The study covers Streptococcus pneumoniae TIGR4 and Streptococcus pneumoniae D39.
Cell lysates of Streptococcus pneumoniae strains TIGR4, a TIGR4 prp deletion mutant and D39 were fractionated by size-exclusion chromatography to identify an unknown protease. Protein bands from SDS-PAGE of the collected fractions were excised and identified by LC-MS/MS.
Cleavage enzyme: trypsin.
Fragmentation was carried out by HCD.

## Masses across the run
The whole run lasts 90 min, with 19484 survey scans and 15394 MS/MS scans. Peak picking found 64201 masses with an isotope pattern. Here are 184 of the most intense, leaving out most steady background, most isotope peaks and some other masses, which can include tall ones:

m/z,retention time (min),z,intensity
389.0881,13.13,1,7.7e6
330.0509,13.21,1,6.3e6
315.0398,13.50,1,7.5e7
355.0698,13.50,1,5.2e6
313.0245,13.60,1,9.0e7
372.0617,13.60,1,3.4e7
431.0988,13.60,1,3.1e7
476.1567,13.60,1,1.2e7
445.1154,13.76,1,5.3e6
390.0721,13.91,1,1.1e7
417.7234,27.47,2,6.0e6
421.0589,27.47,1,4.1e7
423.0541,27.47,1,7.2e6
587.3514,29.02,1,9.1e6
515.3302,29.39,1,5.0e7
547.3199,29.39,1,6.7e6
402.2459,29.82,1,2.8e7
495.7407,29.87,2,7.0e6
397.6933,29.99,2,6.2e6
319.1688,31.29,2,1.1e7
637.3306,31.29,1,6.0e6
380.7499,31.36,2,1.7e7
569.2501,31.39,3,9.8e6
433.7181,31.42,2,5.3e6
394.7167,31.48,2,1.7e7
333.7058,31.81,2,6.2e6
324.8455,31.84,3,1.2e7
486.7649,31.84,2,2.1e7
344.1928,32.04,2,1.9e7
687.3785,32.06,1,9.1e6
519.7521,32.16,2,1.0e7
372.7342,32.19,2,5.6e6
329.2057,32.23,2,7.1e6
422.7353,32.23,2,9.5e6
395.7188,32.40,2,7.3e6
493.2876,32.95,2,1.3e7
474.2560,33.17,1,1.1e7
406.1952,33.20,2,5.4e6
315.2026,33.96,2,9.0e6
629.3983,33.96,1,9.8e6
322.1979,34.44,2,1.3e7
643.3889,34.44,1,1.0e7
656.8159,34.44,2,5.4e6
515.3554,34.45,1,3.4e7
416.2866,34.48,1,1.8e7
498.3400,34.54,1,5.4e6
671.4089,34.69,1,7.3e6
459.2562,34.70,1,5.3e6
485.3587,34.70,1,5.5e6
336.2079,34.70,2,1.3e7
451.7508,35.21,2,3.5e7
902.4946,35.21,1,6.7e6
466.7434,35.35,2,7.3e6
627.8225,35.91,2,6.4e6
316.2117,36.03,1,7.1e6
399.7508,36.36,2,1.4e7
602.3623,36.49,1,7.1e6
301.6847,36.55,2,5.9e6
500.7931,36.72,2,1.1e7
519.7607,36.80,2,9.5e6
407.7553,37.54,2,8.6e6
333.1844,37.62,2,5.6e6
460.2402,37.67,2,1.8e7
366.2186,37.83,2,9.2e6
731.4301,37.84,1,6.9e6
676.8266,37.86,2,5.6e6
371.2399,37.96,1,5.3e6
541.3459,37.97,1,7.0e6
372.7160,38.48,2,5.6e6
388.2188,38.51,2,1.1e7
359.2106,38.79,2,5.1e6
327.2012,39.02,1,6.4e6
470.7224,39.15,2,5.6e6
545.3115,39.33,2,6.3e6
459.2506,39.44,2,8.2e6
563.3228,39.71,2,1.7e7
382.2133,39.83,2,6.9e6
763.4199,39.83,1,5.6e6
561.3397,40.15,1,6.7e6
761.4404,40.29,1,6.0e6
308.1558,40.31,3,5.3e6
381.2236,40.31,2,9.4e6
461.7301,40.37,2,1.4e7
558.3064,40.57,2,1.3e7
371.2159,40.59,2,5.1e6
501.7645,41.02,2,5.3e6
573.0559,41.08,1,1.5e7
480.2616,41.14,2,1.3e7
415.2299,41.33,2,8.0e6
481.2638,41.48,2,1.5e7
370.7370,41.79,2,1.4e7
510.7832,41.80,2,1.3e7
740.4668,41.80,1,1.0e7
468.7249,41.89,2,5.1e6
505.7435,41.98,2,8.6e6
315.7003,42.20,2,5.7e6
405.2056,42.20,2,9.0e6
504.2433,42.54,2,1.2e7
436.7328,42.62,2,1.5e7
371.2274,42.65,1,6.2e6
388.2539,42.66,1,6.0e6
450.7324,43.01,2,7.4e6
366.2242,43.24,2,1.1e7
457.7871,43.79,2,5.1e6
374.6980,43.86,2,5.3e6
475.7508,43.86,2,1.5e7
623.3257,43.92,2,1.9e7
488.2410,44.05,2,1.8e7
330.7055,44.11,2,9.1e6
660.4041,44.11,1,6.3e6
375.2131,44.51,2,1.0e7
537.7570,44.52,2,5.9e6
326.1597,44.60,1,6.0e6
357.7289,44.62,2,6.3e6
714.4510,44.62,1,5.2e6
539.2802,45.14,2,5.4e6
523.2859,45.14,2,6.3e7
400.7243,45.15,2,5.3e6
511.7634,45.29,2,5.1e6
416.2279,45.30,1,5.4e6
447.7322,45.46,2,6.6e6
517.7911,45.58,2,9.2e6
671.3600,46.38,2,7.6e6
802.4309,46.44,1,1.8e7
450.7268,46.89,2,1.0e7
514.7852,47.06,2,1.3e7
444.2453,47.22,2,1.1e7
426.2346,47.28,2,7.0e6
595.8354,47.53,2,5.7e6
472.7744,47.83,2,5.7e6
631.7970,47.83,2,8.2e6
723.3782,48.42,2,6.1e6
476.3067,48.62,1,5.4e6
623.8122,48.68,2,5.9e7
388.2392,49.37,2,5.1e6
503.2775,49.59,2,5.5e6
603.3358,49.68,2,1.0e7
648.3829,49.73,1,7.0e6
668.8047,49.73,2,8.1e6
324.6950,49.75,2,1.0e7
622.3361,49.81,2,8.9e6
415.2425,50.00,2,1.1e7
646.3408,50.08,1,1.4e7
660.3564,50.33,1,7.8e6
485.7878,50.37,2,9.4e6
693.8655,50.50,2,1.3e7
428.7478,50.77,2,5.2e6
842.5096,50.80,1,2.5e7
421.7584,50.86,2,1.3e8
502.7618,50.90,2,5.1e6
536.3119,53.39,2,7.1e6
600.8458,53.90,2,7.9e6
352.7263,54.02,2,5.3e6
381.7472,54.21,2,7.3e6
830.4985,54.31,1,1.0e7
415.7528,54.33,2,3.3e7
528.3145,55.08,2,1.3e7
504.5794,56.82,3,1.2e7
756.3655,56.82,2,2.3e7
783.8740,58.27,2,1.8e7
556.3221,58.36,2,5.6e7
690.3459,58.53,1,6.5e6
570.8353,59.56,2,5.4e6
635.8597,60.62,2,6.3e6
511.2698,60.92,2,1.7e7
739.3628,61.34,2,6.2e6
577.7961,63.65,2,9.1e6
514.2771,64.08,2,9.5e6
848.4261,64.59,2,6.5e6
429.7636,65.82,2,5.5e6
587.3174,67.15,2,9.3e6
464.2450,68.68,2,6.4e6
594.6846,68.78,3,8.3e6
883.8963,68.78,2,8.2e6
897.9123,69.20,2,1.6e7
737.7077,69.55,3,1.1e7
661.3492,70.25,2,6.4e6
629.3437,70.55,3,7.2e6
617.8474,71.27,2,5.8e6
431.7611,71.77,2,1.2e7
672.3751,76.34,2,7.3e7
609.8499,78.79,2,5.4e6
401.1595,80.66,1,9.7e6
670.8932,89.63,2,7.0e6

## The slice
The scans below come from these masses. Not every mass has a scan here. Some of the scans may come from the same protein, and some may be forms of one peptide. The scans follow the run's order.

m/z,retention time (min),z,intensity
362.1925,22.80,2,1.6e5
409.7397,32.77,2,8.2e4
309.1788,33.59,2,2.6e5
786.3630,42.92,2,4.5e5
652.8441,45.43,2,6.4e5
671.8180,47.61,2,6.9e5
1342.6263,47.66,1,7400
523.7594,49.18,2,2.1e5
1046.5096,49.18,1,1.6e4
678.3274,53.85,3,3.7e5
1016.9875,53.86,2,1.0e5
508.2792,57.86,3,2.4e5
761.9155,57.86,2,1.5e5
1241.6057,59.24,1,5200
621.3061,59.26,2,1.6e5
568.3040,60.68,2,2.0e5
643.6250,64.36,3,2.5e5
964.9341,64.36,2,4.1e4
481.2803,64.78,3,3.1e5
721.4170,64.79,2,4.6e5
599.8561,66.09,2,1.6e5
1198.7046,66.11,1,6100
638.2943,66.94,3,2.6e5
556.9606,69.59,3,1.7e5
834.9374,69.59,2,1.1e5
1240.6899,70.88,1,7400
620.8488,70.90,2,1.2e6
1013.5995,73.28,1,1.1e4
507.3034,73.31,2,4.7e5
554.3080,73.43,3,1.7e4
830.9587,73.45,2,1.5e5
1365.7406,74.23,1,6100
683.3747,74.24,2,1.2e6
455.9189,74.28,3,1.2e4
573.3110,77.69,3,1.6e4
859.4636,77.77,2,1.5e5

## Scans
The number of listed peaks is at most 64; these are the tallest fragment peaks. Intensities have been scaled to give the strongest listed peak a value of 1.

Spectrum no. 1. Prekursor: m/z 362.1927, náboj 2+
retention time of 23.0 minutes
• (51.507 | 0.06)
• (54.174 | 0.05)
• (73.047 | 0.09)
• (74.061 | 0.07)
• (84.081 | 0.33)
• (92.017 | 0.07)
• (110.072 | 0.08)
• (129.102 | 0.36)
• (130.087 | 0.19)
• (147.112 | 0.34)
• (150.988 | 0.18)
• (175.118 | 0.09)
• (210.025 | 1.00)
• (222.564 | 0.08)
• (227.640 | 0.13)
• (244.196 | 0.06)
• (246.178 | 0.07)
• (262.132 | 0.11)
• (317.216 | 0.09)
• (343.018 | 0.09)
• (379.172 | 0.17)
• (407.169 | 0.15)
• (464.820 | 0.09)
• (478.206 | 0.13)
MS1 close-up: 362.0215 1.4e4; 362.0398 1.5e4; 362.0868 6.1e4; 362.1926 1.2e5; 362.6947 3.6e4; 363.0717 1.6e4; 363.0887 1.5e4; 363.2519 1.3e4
Candidate: [-17.0265]-QGTHAVK [85%]; another sequence or form [15%]
Source protein: Large ribosomal subunit protein uL4 (rplD, Q04MN5)
Assigned peaks:
147.11 y1
246.18 y2
317.22 y3
227.64 y4++
407.17 b4
478.21 b5
129.10 y1-H2O
130.09 y1-NH3
379.17 a4
74.06 T immonium
84.08 K-NH3 immonium
110.07 H immonium

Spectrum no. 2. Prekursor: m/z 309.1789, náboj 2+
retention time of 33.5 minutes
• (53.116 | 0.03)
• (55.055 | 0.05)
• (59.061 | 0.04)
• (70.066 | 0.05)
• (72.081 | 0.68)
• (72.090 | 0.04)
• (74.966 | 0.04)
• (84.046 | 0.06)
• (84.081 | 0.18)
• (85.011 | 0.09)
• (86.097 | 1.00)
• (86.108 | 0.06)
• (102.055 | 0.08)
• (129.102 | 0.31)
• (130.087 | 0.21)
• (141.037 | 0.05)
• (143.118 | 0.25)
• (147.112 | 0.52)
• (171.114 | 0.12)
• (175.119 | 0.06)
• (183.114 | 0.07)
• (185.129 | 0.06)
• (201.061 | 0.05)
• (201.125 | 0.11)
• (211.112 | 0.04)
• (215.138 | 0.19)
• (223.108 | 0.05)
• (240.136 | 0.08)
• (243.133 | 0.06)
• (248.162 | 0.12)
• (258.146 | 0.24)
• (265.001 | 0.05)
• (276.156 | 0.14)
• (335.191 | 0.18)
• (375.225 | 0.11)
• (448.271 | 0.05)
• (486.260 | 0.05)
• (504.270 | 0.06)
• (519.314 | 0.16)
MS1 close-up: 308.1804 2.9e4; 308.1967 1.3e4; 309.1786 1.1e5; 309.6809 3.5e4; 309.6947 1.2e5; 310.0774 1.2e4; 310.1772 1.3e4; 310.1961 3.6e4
Candidate: unidentified

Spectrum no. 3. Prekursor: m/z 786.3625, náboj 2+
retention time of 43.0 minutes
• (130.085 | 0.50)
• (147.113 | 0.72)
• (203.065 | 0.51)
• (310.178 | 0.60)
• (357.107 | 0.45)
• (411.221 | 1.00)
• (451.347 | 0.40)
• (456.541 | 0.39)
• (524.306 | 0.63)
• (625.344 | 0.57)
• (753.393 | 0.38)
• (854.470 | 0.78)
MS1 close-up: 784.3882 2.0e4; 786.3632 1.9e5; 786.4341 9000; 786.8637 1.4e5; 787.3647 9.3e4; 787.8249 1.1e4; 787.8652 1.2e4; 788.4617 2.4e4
Candidate: SDDGSQQTQTITYK [99%]
Source protein: SP-0191-like C-terminal domain-containing protein (SP_0191, A0A0H2UNC7)
Assigned peaks:
147.11 y1
310.18 y2
411.22 y3
524.31 y4
625.34 y5
854.47 y7
203.07 b2
130.09 y1-NH3
357.11 b4-H2O

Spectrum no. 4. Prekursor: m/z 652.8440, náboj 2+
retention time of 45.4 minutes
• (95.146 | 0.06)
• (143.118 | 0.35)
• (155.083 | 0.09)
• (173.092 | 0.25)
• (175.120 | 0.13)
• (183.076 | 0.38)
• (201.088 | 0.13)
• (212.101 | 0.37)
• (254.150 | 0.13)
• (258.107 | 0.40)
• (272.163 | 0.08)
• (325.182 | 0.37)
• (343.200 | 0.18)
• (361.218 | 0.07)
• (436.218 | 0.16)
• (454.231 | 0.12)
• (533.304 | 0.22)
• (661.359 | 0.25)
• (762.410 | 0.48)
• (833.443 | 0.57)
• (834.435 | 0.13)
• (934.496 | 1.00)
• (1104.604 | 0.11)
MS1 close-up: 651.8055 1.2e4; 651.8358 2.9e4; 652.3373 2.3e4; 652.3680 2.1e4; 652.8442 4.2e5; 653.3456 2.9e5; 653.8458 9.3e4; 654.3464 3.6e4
Candidate: EAGITATQATVSR [99%]
Source protein: Arginine repressor (ahrC, Q8DPN2)
Assigned peaks:
175.12 y1
361.22 y3
533.30 y5
661.36 y6
762.41 y7
833.44 y8
934.50 y9
1104.60 y11
201.09 b2
258.11 b3
183.08 b2-H2O
454.23 b5-H2O
173.09 a2
254.15 int GIT-H2O
272.16 int GIT
343.20 int AGIT

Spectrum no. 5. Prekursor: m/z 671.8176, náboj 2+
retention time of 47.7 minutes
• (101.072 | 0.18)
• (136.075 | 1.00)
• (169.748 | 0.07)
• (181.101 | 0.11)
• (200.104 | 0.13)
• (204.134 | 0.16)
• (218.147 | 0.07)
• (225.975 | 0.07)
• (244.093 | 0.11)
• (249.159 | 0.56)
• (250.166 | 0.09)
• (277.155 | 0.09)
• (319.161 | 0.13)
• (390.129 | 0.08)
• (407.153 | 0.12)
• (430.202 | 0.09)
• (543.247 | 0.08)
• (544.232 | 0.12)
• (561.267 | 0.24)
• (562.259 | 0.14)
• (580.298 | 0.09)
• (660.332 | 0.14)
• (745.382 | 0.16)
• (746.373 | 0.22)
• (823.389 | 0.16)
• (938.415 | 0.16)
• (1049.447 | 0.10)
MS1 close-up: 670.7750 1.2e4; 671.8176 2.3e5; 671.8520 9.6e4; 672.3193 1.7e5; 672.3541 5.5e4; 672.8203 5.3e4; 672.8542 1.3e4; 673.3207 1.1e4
Candidate: LYQDYVNQDGK [99%]
Source protein: Lipoprotein, putative (SPD_0549, A0A0H2ZP28)
Assigned peaks:
204.13 y2
319.16 y3
561.27 y5
660.33 y6
823.39 y7
938.42 y8
277.16 b2
543.25 y5-H2O
544.23 y5-NH3
1049.45 y9-NH3
249.16 a2
244.09 int QD
101.07 Q immonium
136.08 Y immonium

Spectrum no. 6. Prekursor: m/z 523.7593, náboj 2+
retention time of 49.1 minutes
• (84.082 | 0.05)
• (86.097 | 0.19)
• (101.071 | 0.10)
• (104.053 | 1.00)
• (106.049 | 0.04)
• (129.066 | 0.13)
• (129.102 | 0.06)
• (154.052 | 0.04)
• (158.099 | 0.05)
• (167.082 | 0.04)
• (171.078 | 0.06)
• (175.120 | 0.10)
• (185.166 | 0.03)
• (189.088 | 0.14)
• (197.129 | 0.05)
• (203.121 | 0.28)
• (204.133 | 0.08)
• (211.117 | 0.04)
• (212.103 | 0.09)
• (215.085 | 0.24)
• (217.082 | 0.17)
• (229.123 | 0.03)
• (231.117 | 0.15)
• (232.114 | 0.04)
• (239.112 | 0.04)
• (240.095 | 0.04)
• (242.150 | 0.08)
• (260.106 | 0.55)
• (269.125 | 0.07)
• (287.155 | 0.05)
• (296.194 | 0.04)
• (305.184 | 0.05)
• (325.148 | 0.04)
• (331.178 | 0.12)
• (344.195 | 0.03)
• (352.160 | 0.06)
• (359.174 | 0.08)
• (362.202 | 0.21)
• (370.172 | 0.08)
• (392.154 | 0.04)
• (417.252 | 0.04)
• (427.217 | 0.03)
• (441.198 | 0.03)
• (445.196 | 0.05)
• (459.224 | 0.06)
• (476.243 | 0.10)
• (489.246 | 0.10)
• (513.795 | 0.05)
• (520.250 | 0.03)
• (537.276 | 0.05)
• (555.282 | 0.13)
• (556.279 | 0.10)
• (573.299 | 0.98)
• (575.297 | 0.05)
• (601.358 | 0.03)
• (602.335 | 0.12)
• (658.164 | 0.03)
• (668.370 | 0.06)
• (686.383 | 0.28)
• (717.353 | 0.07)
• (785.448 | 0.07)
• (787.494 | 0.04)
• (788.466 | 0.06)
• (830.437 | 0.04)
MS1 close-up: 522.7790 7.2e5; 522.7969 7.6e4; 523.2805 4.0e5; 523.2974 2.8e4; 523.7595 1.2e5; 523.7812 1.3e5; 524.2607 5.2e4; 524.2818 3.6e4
Candidate: SELDLANER [90%]
Source protein: Protein GrpE (grpE, Q97S73)
Assigned peaks:
175.12 y1
489.25 y4
602.34 y5
717.35 y6
359.17 y6++
830.44 y7
217.08 b2
445.20 b4
189.09 a2
86.10 L/I immonium
Likely interfering peptide: GAMVLPNGTGK (2+, m/z 522.78): b2 129.07, y2 204.13, b3 260.11, y3 305.18, y4 362.20, y6 573.30, y7 686.38

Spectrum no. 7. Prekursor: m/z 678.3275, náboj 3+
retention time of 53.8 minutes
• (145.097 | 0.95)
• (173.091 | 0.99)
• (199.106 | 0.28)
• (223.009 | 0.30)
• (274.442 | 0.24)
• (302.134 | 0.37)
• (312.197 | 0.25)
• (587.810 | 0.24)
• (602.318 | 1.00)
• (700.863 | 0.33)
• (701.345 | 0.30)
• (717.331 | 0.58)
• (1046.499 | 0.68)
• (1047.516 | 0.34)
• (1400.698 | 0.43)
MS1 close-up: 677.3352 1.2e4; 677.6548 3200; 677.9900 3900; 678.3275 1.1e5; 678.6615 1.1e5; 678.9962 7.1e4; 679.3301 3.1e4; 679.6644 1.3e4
Candidate: TAEETTPEKSELDLANER [90%]
Source protein: Protein GrpE (grpE, Q97S73)
Assigned peaks:
602.32 y5
1046.50 y9
587.81 y10++
1400.70 y12
700.86 y12++
173.09 b2
302.13 b3
145.10 a2
199.11 int TP

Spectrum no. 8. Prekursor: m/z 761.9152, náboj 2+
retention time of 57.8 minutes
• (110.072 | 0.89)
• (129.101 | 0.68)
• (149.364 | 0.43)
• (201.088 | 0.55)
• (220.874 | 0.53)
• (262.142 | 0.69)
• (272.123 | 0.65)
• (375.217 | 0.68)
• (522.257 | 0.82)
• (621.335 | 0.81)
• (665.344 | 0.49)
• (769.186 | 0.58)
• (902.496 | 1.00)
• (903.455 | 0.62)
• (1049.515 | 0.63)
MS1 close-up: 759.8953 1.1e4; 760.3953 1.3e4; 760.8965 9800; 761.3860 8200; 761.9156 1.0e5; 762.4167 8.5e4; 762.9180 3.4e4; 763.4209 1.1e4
Candidate: EAAIHVSNVQVLDK [90%]
Source protein: Large ribosomal subunit protein uL24 (rplX, Q04MM5)
Assigned peaks:
262.14 y2
375.22 y3
902.50 y8
201.09 b2
272.12 b3
522.26 b5
621.34 b6
129.10 y1-H2O
903.46 b9-H2O
110.07 H immonium

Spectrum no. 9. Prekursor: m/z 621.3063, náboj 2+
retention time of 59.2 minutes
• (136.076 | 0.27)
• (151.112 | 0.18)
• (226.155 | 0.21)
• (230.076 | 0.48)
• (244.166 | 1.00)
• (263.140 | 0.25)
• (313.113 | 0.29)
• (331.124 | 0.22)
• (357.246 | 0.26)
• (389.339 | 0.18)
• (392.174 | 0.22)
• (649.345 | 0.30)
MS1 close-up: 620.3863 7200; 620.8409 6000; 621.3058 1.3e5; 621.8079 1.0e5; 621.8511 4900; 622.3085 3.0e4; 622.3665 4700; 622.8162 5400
Candidate: DNTYVYELPK [99%]
Source protein: Arginine repressor (ahrC, Q8DPN2)
Assigned peaks:
244.17 y2
357.25 y3
649.35 y5
230.08 b2
331.12 b3
226.16 y2-H2O
313.11 b3-H2O
263.14 int YV
136.08 Y immonium

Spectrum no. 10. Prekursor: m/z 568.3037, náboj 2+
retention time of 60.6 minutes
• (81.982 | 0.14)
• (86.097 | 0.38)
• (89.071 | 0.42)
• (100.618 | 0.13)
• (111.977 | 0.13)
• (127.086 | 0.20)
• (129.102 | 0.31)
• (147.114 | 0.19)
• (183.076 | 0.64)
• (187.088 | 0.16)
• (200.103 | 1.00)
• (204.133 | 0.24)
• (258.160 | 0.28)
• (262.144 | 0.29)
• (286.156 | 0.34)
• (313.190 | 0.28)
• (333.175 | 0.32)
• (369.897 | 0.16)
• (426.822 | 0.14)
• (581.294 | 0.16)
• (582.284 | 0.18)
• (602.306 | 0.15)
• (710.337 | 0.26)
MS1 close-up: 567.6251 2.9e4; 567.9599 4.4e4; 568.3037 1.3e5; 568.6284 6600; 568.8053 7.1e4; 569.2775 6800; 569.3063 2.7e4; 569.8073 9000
Candidate: AQLIETFADK [99%]
Source protein: Arginine repressor (ahrC, Q8DPN2)
Assigned peaks:
147.11 y1
262.14 y2
333.18 y3
581.29 y5
710.34 y6
200.10 b2
313.19 b3
129.10 y1-H2O
183.08 b2-NH3
86.10 L/I immonium

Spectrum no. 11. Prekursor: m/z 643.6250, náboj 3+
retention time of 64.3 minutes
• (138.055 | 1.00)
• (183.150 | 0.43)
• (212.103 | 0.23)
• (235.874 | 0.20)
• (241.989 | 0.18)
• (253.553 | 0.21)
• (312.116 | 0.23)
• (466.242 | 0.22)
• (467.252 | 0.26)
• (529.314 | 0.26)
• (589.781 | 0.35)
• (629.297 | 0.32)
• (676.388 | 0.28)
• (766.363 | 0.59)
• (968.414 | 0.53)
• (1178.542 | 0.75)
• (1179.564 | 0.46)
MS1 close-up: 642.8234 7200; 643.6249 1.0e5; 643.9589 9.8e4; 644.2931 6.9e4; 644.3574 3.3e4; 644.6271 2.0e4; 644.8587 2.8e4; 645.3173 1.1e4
Candidate: AM[+15.9949]QEAGFPISDHYSGFR [90%]
Source protein: Lipoprotein, putative (SPD_0549, A0A0H2ZP28)
Assigned peaks:
466.24 y4
629.30 y5
766.36 y6
968.41 y8
1178.54 y10
589.78 y10++

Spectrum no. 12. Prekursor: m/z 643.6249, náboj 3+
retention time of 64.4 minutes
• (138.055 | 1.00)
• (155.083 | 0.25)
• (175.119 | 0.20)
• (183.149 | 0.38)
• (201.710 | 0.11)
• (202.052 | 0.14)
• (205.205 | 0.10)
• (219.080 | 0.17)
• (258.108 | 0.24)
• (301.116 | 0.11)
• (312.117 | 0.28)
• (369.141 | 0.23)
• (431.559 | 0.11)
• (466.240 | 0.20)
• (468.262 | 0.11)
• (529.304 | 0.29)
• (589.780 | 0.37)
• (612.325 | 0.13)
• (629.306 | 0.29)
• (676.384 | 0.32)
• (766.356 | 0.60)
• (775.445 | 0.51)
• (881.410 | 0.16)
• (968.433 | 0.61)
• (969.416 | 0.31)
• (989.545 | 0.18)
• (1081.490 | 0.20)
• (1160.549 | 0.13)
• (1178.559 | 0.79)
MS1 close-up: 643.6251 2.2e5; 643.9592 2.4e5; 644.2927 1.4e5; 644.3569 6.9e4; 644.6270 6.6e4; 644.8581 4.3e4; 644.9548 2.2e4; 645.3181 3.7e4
The same precursor as scan 11 and at about the same time. Recurring here: that scan's y4, y5, y6, y8, y10 and y10++.
Candidate: AM[+15.9949]QEAGFPISDHYSGFR [99%]
Source protein: Lipoprotein, putative (SPD_0549, A0A0H2ZP28)
Assigned peaks:
175.12 y1
466.24 y4
629.31 y5
766.36 y6
968.43 y8
1081.49 y9
1178.56 y10
589.78 y10++
219.08 b2
1160.55 y10-H2O
155.08 b2-CH4SO
258.11 int QE

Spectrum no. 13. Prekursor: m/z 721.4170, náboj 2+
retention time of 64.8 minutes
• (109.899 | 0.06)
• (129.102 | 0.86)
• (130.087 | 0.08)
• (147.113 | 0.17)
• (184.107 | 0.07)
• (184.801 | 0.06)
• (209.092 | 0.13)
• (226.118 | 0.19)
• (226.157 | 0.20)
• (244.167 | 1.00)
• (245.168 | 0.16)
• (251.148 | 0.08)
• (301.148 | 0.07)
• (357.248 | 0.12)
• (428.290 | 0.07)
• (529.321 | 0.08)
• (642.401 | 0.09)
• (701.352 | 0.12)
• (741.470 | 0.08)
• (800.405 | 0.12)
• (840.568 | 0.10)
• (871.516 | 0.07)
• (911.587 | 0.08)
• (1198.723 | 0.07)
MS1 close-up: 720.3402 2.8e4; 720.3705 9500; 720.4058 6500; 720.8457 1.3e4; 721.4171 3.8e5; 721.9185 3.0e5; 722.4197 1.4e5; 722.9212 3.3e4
Candidate: DKGTEAVVLTALPK [99%]
Source protein: Large ribosomal subunit protein uL24 (rplX, Q04MM5)
Assigned peaks:
147.11 y1
244.17 y2
357.25 y3
428.29 y4
840.57 y8
911.59 y9
1198.72 y12
301.15 b3
701.35 b7
800.41 b8
129.10 y1-H2O
130.09 y1-NH3
226.16 y2-H2O
226.12 b2-H2O

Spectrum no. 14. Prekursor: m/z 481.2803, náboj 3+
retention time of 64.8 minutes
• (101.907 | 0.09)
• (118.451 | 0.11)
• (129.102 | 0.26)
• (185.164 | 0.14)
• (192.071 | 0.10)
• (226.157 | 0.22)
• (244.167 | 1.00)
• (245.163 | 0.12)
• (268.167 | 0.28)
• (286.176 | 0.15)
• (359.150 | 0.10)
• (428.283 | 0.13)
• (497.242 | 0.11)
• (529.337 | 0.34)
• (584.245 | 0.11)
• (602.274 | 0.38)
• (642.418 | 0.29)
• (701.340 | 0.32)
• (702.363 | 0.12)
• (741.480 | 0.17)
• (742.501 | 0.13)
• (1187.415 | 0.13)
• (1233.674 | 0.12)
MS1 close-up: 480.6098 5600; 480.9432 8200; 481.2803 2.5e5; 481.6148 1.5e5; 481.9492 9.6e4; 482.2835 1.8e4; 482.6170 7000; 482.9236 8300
Same neutral mass as scan 13, at another charge and at about the same time. The peaks in common include scan 13's b7, y2 and y4.
Candidate: DKGTEAVVLTALPK [90%]
Source protein: Large ribosomal subunit protein uL24 (rplX, Q04MM5)
Assigned peaks:
244.17 y2
428.28 y4
529.34 y5
642.42 y6
741.48 y7
602.27 b6
701.34 b7
129.10 y1-H2O
286.18 int LTA

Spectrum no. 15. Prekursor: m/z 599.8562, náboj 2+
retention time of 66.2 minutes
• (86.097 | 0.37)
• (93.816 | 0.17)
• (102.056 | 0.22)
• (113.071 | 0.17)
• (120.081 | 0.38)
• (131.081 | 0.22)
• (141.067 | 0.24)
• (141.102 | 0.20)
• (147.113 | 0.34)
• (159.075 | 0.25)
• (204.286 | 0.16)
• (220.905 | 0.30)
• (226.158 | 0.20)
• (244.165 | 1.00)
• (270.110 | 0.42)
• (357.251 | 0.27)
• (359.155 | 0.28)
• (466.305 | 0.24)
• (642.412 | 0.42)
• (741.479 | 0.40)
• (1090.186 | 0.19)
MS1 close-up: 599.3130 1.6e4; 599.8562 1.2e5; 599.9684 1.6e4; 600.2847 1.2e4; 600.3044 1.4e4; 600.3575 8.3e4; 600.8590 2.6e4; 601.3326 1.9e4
Against scan 14, the neutral mass is about 243.12 Da lighter. The peaks in common include scan 14's y2, y6 and y7. Shifted by that mass: scan 14's b6 to 359.16 (b4 here).
Candidate: GTEAVVLTALPK [99%]
Source protein: Large ribosomal subunit protein uL24 (rplX, Q04MM5)
Assigned peaks:
147.11 y1
244.17 y2
357.25 y3
642.41 y6
741.48 y7
159.08 b2
359.16 b4
141.07 b2-H2O
270.11 b3-H2O
131.08 a2
86.10 L/I immonium
102.06 E immonium

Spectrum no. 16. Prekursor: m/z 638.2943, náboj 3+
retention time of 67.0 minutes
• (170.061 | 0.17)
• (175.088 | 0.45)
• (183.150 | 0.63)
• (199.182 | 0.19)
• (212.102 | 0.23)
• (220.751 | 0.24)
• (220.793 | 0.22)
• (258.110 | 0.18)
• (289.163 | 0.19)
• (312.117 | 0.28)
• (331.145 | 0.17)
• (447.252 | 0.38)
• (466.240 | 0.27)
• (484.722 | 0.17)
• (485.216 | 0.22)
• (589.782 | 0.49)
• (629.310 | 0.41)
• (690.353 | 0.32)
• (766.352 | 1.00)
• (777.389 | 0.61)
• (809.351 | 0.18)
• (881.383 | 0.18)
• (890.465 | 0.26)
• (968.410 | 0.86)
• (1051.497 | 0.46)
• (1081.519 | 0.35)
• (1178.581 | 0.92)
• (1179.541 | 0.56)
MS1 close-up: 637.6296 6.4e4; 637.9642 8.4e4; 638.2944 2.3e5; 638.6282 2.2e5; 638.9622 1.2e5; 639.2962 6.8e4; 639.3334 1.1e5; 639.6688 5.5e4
Compared with scan 12, the neutral mass is about 15.99 Da lighter. Recurring here: that scan's y4, y5, y6, y10 and y10++.
Candidate: AMQEAGFPISDHYSGFR [99%]
Source protein: Lipoprotein, putative (SPD_0549, A0A0H2ZP28)
Assigned peaks:
466.24 y4
629.31 y5
766.35 y6
881.38 y7
968.41 y8
484.72 y8++
1081.52 y9
1178.58 y10
589.78 y10++
331.15 b3
175.09 a2
258.11 int QE

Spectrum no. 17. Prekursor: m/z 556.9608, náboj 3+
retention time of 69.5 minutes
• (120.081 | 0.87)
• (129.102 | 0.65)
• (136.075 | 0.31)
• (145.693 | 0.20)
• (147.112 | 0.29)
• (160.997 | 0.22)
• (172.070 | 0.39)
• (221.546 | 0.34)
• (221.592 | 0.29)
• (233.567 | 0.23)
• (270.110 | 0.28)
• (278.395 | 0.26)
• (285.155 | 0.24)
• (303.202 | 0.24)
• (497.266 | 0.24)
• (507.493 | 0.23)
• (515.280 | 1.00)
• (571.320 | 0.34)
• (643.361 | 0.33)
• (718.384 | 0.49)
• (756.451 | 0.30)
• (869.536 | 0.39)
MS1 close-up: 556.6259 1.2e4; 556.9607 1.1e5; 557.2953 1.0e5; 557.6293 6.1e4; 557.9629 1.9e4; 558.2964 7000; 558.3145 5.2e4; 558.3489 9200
Candidate: M[+15.9949]EQTFFIIKPDGVK [90%]
Source protein: Nucleoside diphosphate kinase (ndk, Q04IK8)
Assigned peaks:
147.11 y1
303.20 y3
515.28 y5
756.45 y7
869.54 y8
129.10 y1-H2O
497.27 y5-H2O
120.08 F immonium

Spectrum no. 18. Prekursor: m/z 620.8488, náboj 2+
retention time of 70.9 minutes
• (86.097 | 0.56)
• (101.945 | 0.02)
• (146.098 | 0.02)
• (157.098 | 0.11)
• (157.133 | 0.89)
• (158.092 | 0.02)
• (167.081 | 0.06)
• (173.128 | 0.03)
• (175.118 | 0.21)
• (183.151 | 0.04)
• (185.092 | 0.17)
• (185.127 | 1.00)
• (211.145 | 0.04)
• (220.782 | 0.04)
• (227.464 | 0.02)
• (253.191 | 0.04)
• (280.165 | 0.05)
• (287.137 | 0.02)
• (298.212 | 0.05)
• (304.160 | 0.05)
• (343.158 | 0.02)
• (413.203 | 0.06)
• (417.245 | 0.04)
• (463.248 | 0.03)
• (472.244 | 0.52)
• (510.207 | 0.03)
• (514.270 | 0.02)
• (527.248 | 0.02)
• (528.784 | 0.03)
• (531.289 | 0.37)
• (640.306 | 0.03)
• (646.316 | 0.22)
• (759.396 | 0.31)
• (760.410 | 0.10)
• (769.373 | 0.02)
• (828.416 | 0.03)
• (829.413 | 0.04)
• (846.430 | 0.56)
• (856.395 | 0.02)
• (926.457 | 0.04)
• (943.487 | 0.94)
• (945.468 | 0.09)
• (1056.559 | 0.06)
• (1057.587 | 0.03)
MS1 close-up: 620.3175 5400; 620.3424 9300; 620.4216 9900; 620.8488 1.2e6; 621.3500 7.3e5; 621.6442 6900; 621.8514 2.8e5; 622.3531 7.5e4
Candidate: AILPSLDNLER [99%]
Source protein: Protein GrpE (grpE, Q97S73)
Assigned peaks:
175.12 y1
304.16 y2
417.25 y3
531.29 y4
646.32 y5
759.40 y6
846.43 y7
943.49 y8
472.24 y8++
1056.56 y9
528.78 y9++
185.13 b2
298.21 b3
158.09 y1-NH3
287.14 y2-NH3
828.42 y7-H2O
829.41 y7-NH3
926.46 y8-NH3
157.13 a2
157.10 int PS-CO
167.08 int PS-H2O
185.09 int PS
211.15 int LP
343.16 int LDN
413.20 int PSLD
527.25 int PSLDN
86.10 L/I immonium

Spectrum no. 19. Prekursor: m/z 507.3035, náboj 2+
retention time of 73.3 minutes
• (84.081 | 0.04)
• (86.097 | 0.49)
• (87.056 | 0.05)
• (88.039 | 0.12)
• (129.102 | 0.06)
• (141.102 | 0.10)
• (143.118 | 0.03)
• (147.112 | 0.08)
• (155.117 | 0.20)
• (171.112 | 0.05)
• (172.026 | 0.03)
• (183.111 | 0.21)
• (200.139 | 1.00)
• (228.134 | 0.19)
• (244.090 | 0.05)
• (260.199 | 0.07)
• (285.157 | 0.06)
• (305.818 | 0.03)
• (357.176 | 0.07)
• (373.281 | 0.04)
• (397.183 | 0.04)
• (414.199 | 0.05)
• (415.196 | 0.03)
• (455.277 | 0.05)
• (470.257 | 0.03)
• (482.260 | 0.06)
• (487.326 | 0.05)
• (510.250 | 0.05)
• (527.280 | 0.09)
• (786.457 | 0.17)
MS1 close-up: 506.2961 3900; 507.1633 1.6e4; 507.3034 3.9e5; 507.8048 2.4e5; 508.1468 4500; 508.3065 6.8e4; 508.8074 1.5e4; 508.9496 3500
Candidate: NIGLENLLK [99%]
Source protein: SP-0191-like C-terminal domain-containing protein (SP_0191, A0A0H2UNC7)
Assigned peaks:
147.11 y1
260.20 y2
373.28 y3
487.33 y4
786.46 y7
228.13 b2
285.16 b3
527.28 b5
129.10 y1-H2O
510.25 b5-NH3
87.06 a1
200.14 a2
143.12 int IG-CO
171.11 int IG
244.09 int EN
357.18 int LEN
414.20 int GLEN
470.26 int LENL
84.08 K-NH3 immonium
86.10 L/I immonium

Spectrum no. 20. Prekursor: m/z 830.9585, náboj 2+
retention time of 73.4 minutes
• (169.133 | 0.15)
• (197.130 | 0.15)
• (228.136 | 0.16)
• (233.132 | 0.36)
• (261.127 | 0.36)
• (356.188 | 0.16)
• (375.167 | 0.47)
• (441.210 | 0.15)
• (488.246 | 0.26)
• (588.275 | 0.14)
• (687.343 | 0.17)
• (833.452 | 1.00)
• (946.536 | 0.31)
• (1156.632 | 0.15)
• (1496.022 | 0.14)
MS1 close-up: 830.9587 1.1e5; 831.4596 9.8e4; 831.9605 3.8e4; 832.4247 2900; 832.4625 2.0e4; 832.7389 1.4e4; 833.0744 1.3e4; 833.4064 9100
Candidate: M[+15.9949]INLQVIPGNTAFVK [90%]
Source protein: Arginine repressor (ahrC, Q8DPN2)
Assigned peaks:
833.45 y8
946.54 y9
261.13 b2
375.17 b3
1156.63 y11-NH3
197.13 b2-CH4SO
233.13 a2
228.14 int IN
441.21 int PGNTA
588.28 int PGNTAF

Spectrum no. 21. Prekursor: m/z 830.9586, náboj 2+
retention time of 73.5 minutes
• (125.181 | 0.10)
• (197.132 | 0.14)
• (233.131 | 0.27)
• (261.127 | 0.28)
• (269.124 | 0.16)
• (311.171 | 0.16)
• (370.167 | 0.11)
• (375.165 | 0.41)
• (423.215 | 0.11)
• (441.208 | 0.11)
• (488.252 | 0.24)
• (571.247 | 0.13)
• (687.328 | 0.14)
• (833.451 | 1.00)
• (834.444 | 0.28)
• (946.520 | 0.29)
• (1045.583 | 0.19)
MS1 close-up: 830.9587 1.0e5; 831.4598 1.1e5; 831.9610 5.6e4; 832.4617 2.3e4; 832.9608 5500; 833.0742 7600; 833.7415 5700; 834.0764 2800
Same precursor as scan 20 and at about the same time. The peaks in common include scan 20's b2, b3, y8 and y9.
Candidate: M[+15.9949]INLQVIPGNTAFVK [90%]
Source protein: Arginine repressor (ahrC, Q8DPN2)
Assigned peaks:
833.45 y8
946.52 y9
261.13 b2
375.17 b3
488.25 b4
311.17 b3-CH4SO
233.13 a2
269.12 int PGN
441.21 int PGNTA

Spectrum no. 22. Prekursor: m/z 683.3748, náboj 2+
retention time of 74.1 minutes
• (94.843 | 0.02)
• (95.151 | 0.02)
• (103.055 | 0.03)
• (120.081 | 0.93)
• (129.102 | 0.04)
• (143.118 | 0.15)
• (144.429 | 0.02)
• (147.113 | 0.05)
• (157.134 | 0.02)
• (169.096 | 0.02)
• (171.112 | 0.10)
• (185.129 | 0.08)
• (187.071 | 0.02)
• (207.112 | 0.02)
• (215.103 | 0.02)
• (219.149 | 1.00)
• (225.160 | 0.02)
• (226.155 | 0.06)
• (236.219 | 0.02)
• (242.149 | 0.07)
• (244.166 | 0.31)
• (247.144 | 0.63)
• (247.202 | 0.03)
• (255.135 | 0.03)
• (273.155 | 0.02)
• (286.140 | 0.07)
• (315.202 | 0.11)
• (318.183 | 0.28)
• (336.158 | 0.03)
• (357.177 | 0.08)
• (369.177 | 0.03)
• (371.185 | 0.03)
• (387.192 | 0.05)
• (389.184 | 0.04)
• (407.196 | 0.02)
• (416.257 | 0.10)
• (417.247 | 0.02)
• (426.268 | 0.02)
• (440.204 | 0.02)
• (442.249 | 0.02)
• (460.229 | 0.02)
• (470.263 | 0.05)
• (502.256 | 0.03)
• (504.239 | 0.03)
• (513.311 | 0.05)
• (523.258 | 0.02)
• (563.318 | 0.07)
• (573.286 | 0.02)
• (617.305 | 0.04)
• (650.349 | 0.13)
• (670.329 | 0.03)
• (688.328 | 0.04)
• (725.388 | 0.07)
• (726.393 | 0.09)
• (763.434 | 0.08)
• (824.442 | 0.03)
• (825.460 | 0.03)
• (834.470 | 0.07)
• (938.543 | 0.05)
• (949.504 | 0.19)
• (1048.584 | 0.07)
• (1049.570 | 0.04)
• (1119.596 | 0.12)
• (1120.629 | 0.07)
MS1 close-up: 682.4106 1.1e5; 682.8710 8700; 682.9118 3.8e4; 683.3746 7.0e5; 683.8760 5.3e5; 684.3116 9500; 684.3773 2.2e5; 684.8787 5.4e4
Candidate: FVAVDALSFTAPK [99%]
Source protein: Large ribosomal subunit protein uL4 (rplD, Q04MN5)
Assigned peaks:
147.11 y1
244.17 y2
315.20 y3
416.26 y4
563.32 y5
650.35 y6
763.43 y7
834.47 y8
949.50 y9
1119.60 y11
247.14 b2
318.18 b3
417.25 b4
129.10 y1-H2O
226.16 y2-H2O
219.15 a2
143.12 int VA-CO
157.13 int AL-CO
169.10 int AP
171.11 int VA
185.13 int AL
187.07 int DA
215.10 int VD
286.14 int AVD
336.16 int SFT
357.18 int AVDA
407.20 int SFTA
120.08 F immonium

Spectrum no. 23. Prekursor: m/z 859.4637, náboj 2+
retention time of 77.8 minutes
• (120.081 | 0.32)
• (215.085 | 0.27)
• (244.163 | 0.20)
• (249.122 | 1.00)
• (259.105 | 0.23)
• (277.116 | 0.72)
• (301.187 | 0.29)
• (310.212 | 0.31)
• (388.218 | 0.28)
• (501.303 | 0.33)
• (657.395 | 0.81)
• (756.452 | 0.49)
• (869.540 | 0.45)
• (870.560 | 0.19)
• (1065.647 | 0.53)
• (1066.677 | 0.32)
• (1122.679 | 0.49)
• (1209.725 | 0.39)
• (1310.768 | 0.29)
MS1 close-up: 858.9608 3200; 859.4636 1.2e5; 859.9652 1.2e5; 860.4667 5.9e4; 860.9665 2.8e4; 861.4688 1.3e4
Candidate: EFMTSGPVLVGVISGPK [99%]
Source protein: Nucleoside diphosphate kinase (ndk, Q04IK8)
Assigned peaks:
244.16 y2
301.19 y3
388.22 y4
501.30 y5
657.40 y7
756.45 y8
869.54 y9
1065.65 y11
1122.68 y12
1209.73 y13
1310.77 y14
277.12 b2
259.11 b2-H2O
249.12 a2
310.21 int PVL
120.08 F immonium

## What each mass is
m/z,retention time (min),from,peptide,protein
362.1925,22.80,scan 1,[-17.0265]-QGTHAVK,rplD
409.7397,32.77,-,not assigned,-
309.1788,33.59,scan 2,not assigned,-
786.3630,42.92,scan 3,SDDGSQQTQTITYK,SP-0191-like C-terminal domain-containing protein (A0A0H2UNC7)
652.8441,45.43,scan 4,EAGITATQATVSR,ahrC
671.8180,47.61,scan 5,LYQDYVNQDGK,"Lipoprotein, putative (A0A0H2ZP28)"
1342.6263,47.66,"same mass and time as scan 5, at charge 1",LYQDYVNQDGK,"Lipoprotein, putative (A0A0H2ZP28)"
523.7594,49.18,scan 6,SELDLANER,grpE
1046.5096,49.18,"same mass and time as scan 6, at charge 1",SELDLANER,grpE
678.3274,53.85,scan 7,TAEETTPEKSELDLANER,grpE
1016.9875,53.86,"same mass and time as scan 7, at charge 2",TAEETTPEKSELDLANER,grpE
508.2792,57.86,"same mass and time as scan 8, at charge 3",EAAIHVSNVQVLDK,rplX
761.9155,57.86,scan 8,EAAIHVSNVQVLDK,rplX
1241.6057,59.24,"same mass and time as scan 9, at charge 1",DNTYVYELPK,ahrC
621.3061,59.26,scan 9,DNTYVYELPK,ahrC
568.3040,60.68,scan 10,AQLIETFADK,ahrC
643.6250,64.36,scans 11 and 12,AM[+15.9949]QEAGFPISDHYSGFR,"Lipoprotein, putative (A0A0H2ZP28)"
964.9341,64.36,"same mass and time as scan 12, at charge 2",AM[+15.9949]QEAGFPISDHYSGFR,"Lipoprotein, putative (A0A0H2ZP28)"
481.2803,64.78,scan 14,DKGTEAVVLTALPK,rplX
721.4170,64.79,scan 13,DKGTEAVVLTALPK,rplX
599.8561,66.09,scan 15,GTEAVVLTALPK,rplX
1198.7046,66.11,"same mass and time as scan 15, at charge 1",GTEAVVLTALPK,rplX
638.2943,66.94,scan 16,AMQEAGFPISDHYSGFR,"Lipoprotein, putative (A0A0H2ZP28)"
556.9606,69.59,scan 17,M[+15.9949]EQTFFIIKPDGVK,ndk
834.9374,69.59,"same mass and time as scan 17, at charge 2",M[+15.9949]EQTFFIIKPDGVK,ndk
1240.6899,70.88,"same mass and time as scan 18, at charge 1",AILPSLDNLER,grpE
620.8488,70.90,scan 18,AILPSLDNLER,grpE
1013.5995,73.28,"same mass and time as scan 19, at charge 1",NIGLENLLK,SP-0191-like C-terminal domain-containing protein (A0A0H2UNC7)
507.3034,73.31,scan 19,NIGLENLLK,SP-0191-like C-terminal domain-containing protein (A0A0H2UNC7)
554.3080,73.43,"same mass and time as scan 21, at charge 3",M[+15.9949]INLQVIPGNTAFVK,ahrC
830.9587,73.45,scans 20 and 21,M[+15.9949]INLQVIPGNTAFVK,ahrC
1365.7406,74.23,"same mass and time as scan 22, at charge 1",FVAVDALSFTAPK,rplD
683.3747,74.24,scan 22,FVAVDALSFTAPK,rplD
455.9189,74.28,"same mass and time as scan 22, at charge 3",FVAVDALSFTAPK,rplD
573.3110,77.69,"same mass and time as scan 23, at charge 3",EFMTSGPVLVGVISGPK,ndk
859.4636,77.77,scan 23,EFMTSGPVLVGVISGPK,ndk

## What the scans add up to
- Scans 1 and 22: 2 peptides of Large ribosomal subunit protein uL4 (rplD, Q04MN5). These scans cover residues 46-52 and 123-135 of its 207 residues.
- Scans 3 and 19: 2 peptides of SP-0191-like C-terminal domain-containing protein (SP_0191, A0A0H2UNC7). These scans cover residues 60-73 and 163-171 of its 189 residues.
- Scans 4, 9, 10, 20 and 21: 4 peptides of Arginine repressor (ahrC, Q8DPN2). These scans cover residues 31-43, 57-66 and 88-112 of its 143 residues.
- Scans 5, 11, 12 and 16: 2 peptides of Lipoprotein, putative (SPD_0549, A0A0H2ZP28). These scans cover residues 104-120 and 128-138 of its 238 residues.
- Scans 6, 7 and 18: 3 peptides of Protein GrpE (grpE, Q97S73). These scans cover residues 21-38 and 78-88 of its 174 residues.
- Scans 8, 13, 14 and 15: 3 peptides of Large ribosomal subunit protein uL24 (rplX, Q04MM5). These scans cover residues 16-29 and 60-73 of its 101 residues.
- Scans 17 and 23: 2 peptides of Nucleoside diphosphate kinase (ndk, Q04IK8). These scans cover residues 1-14 and 64-80 of its 137 residues.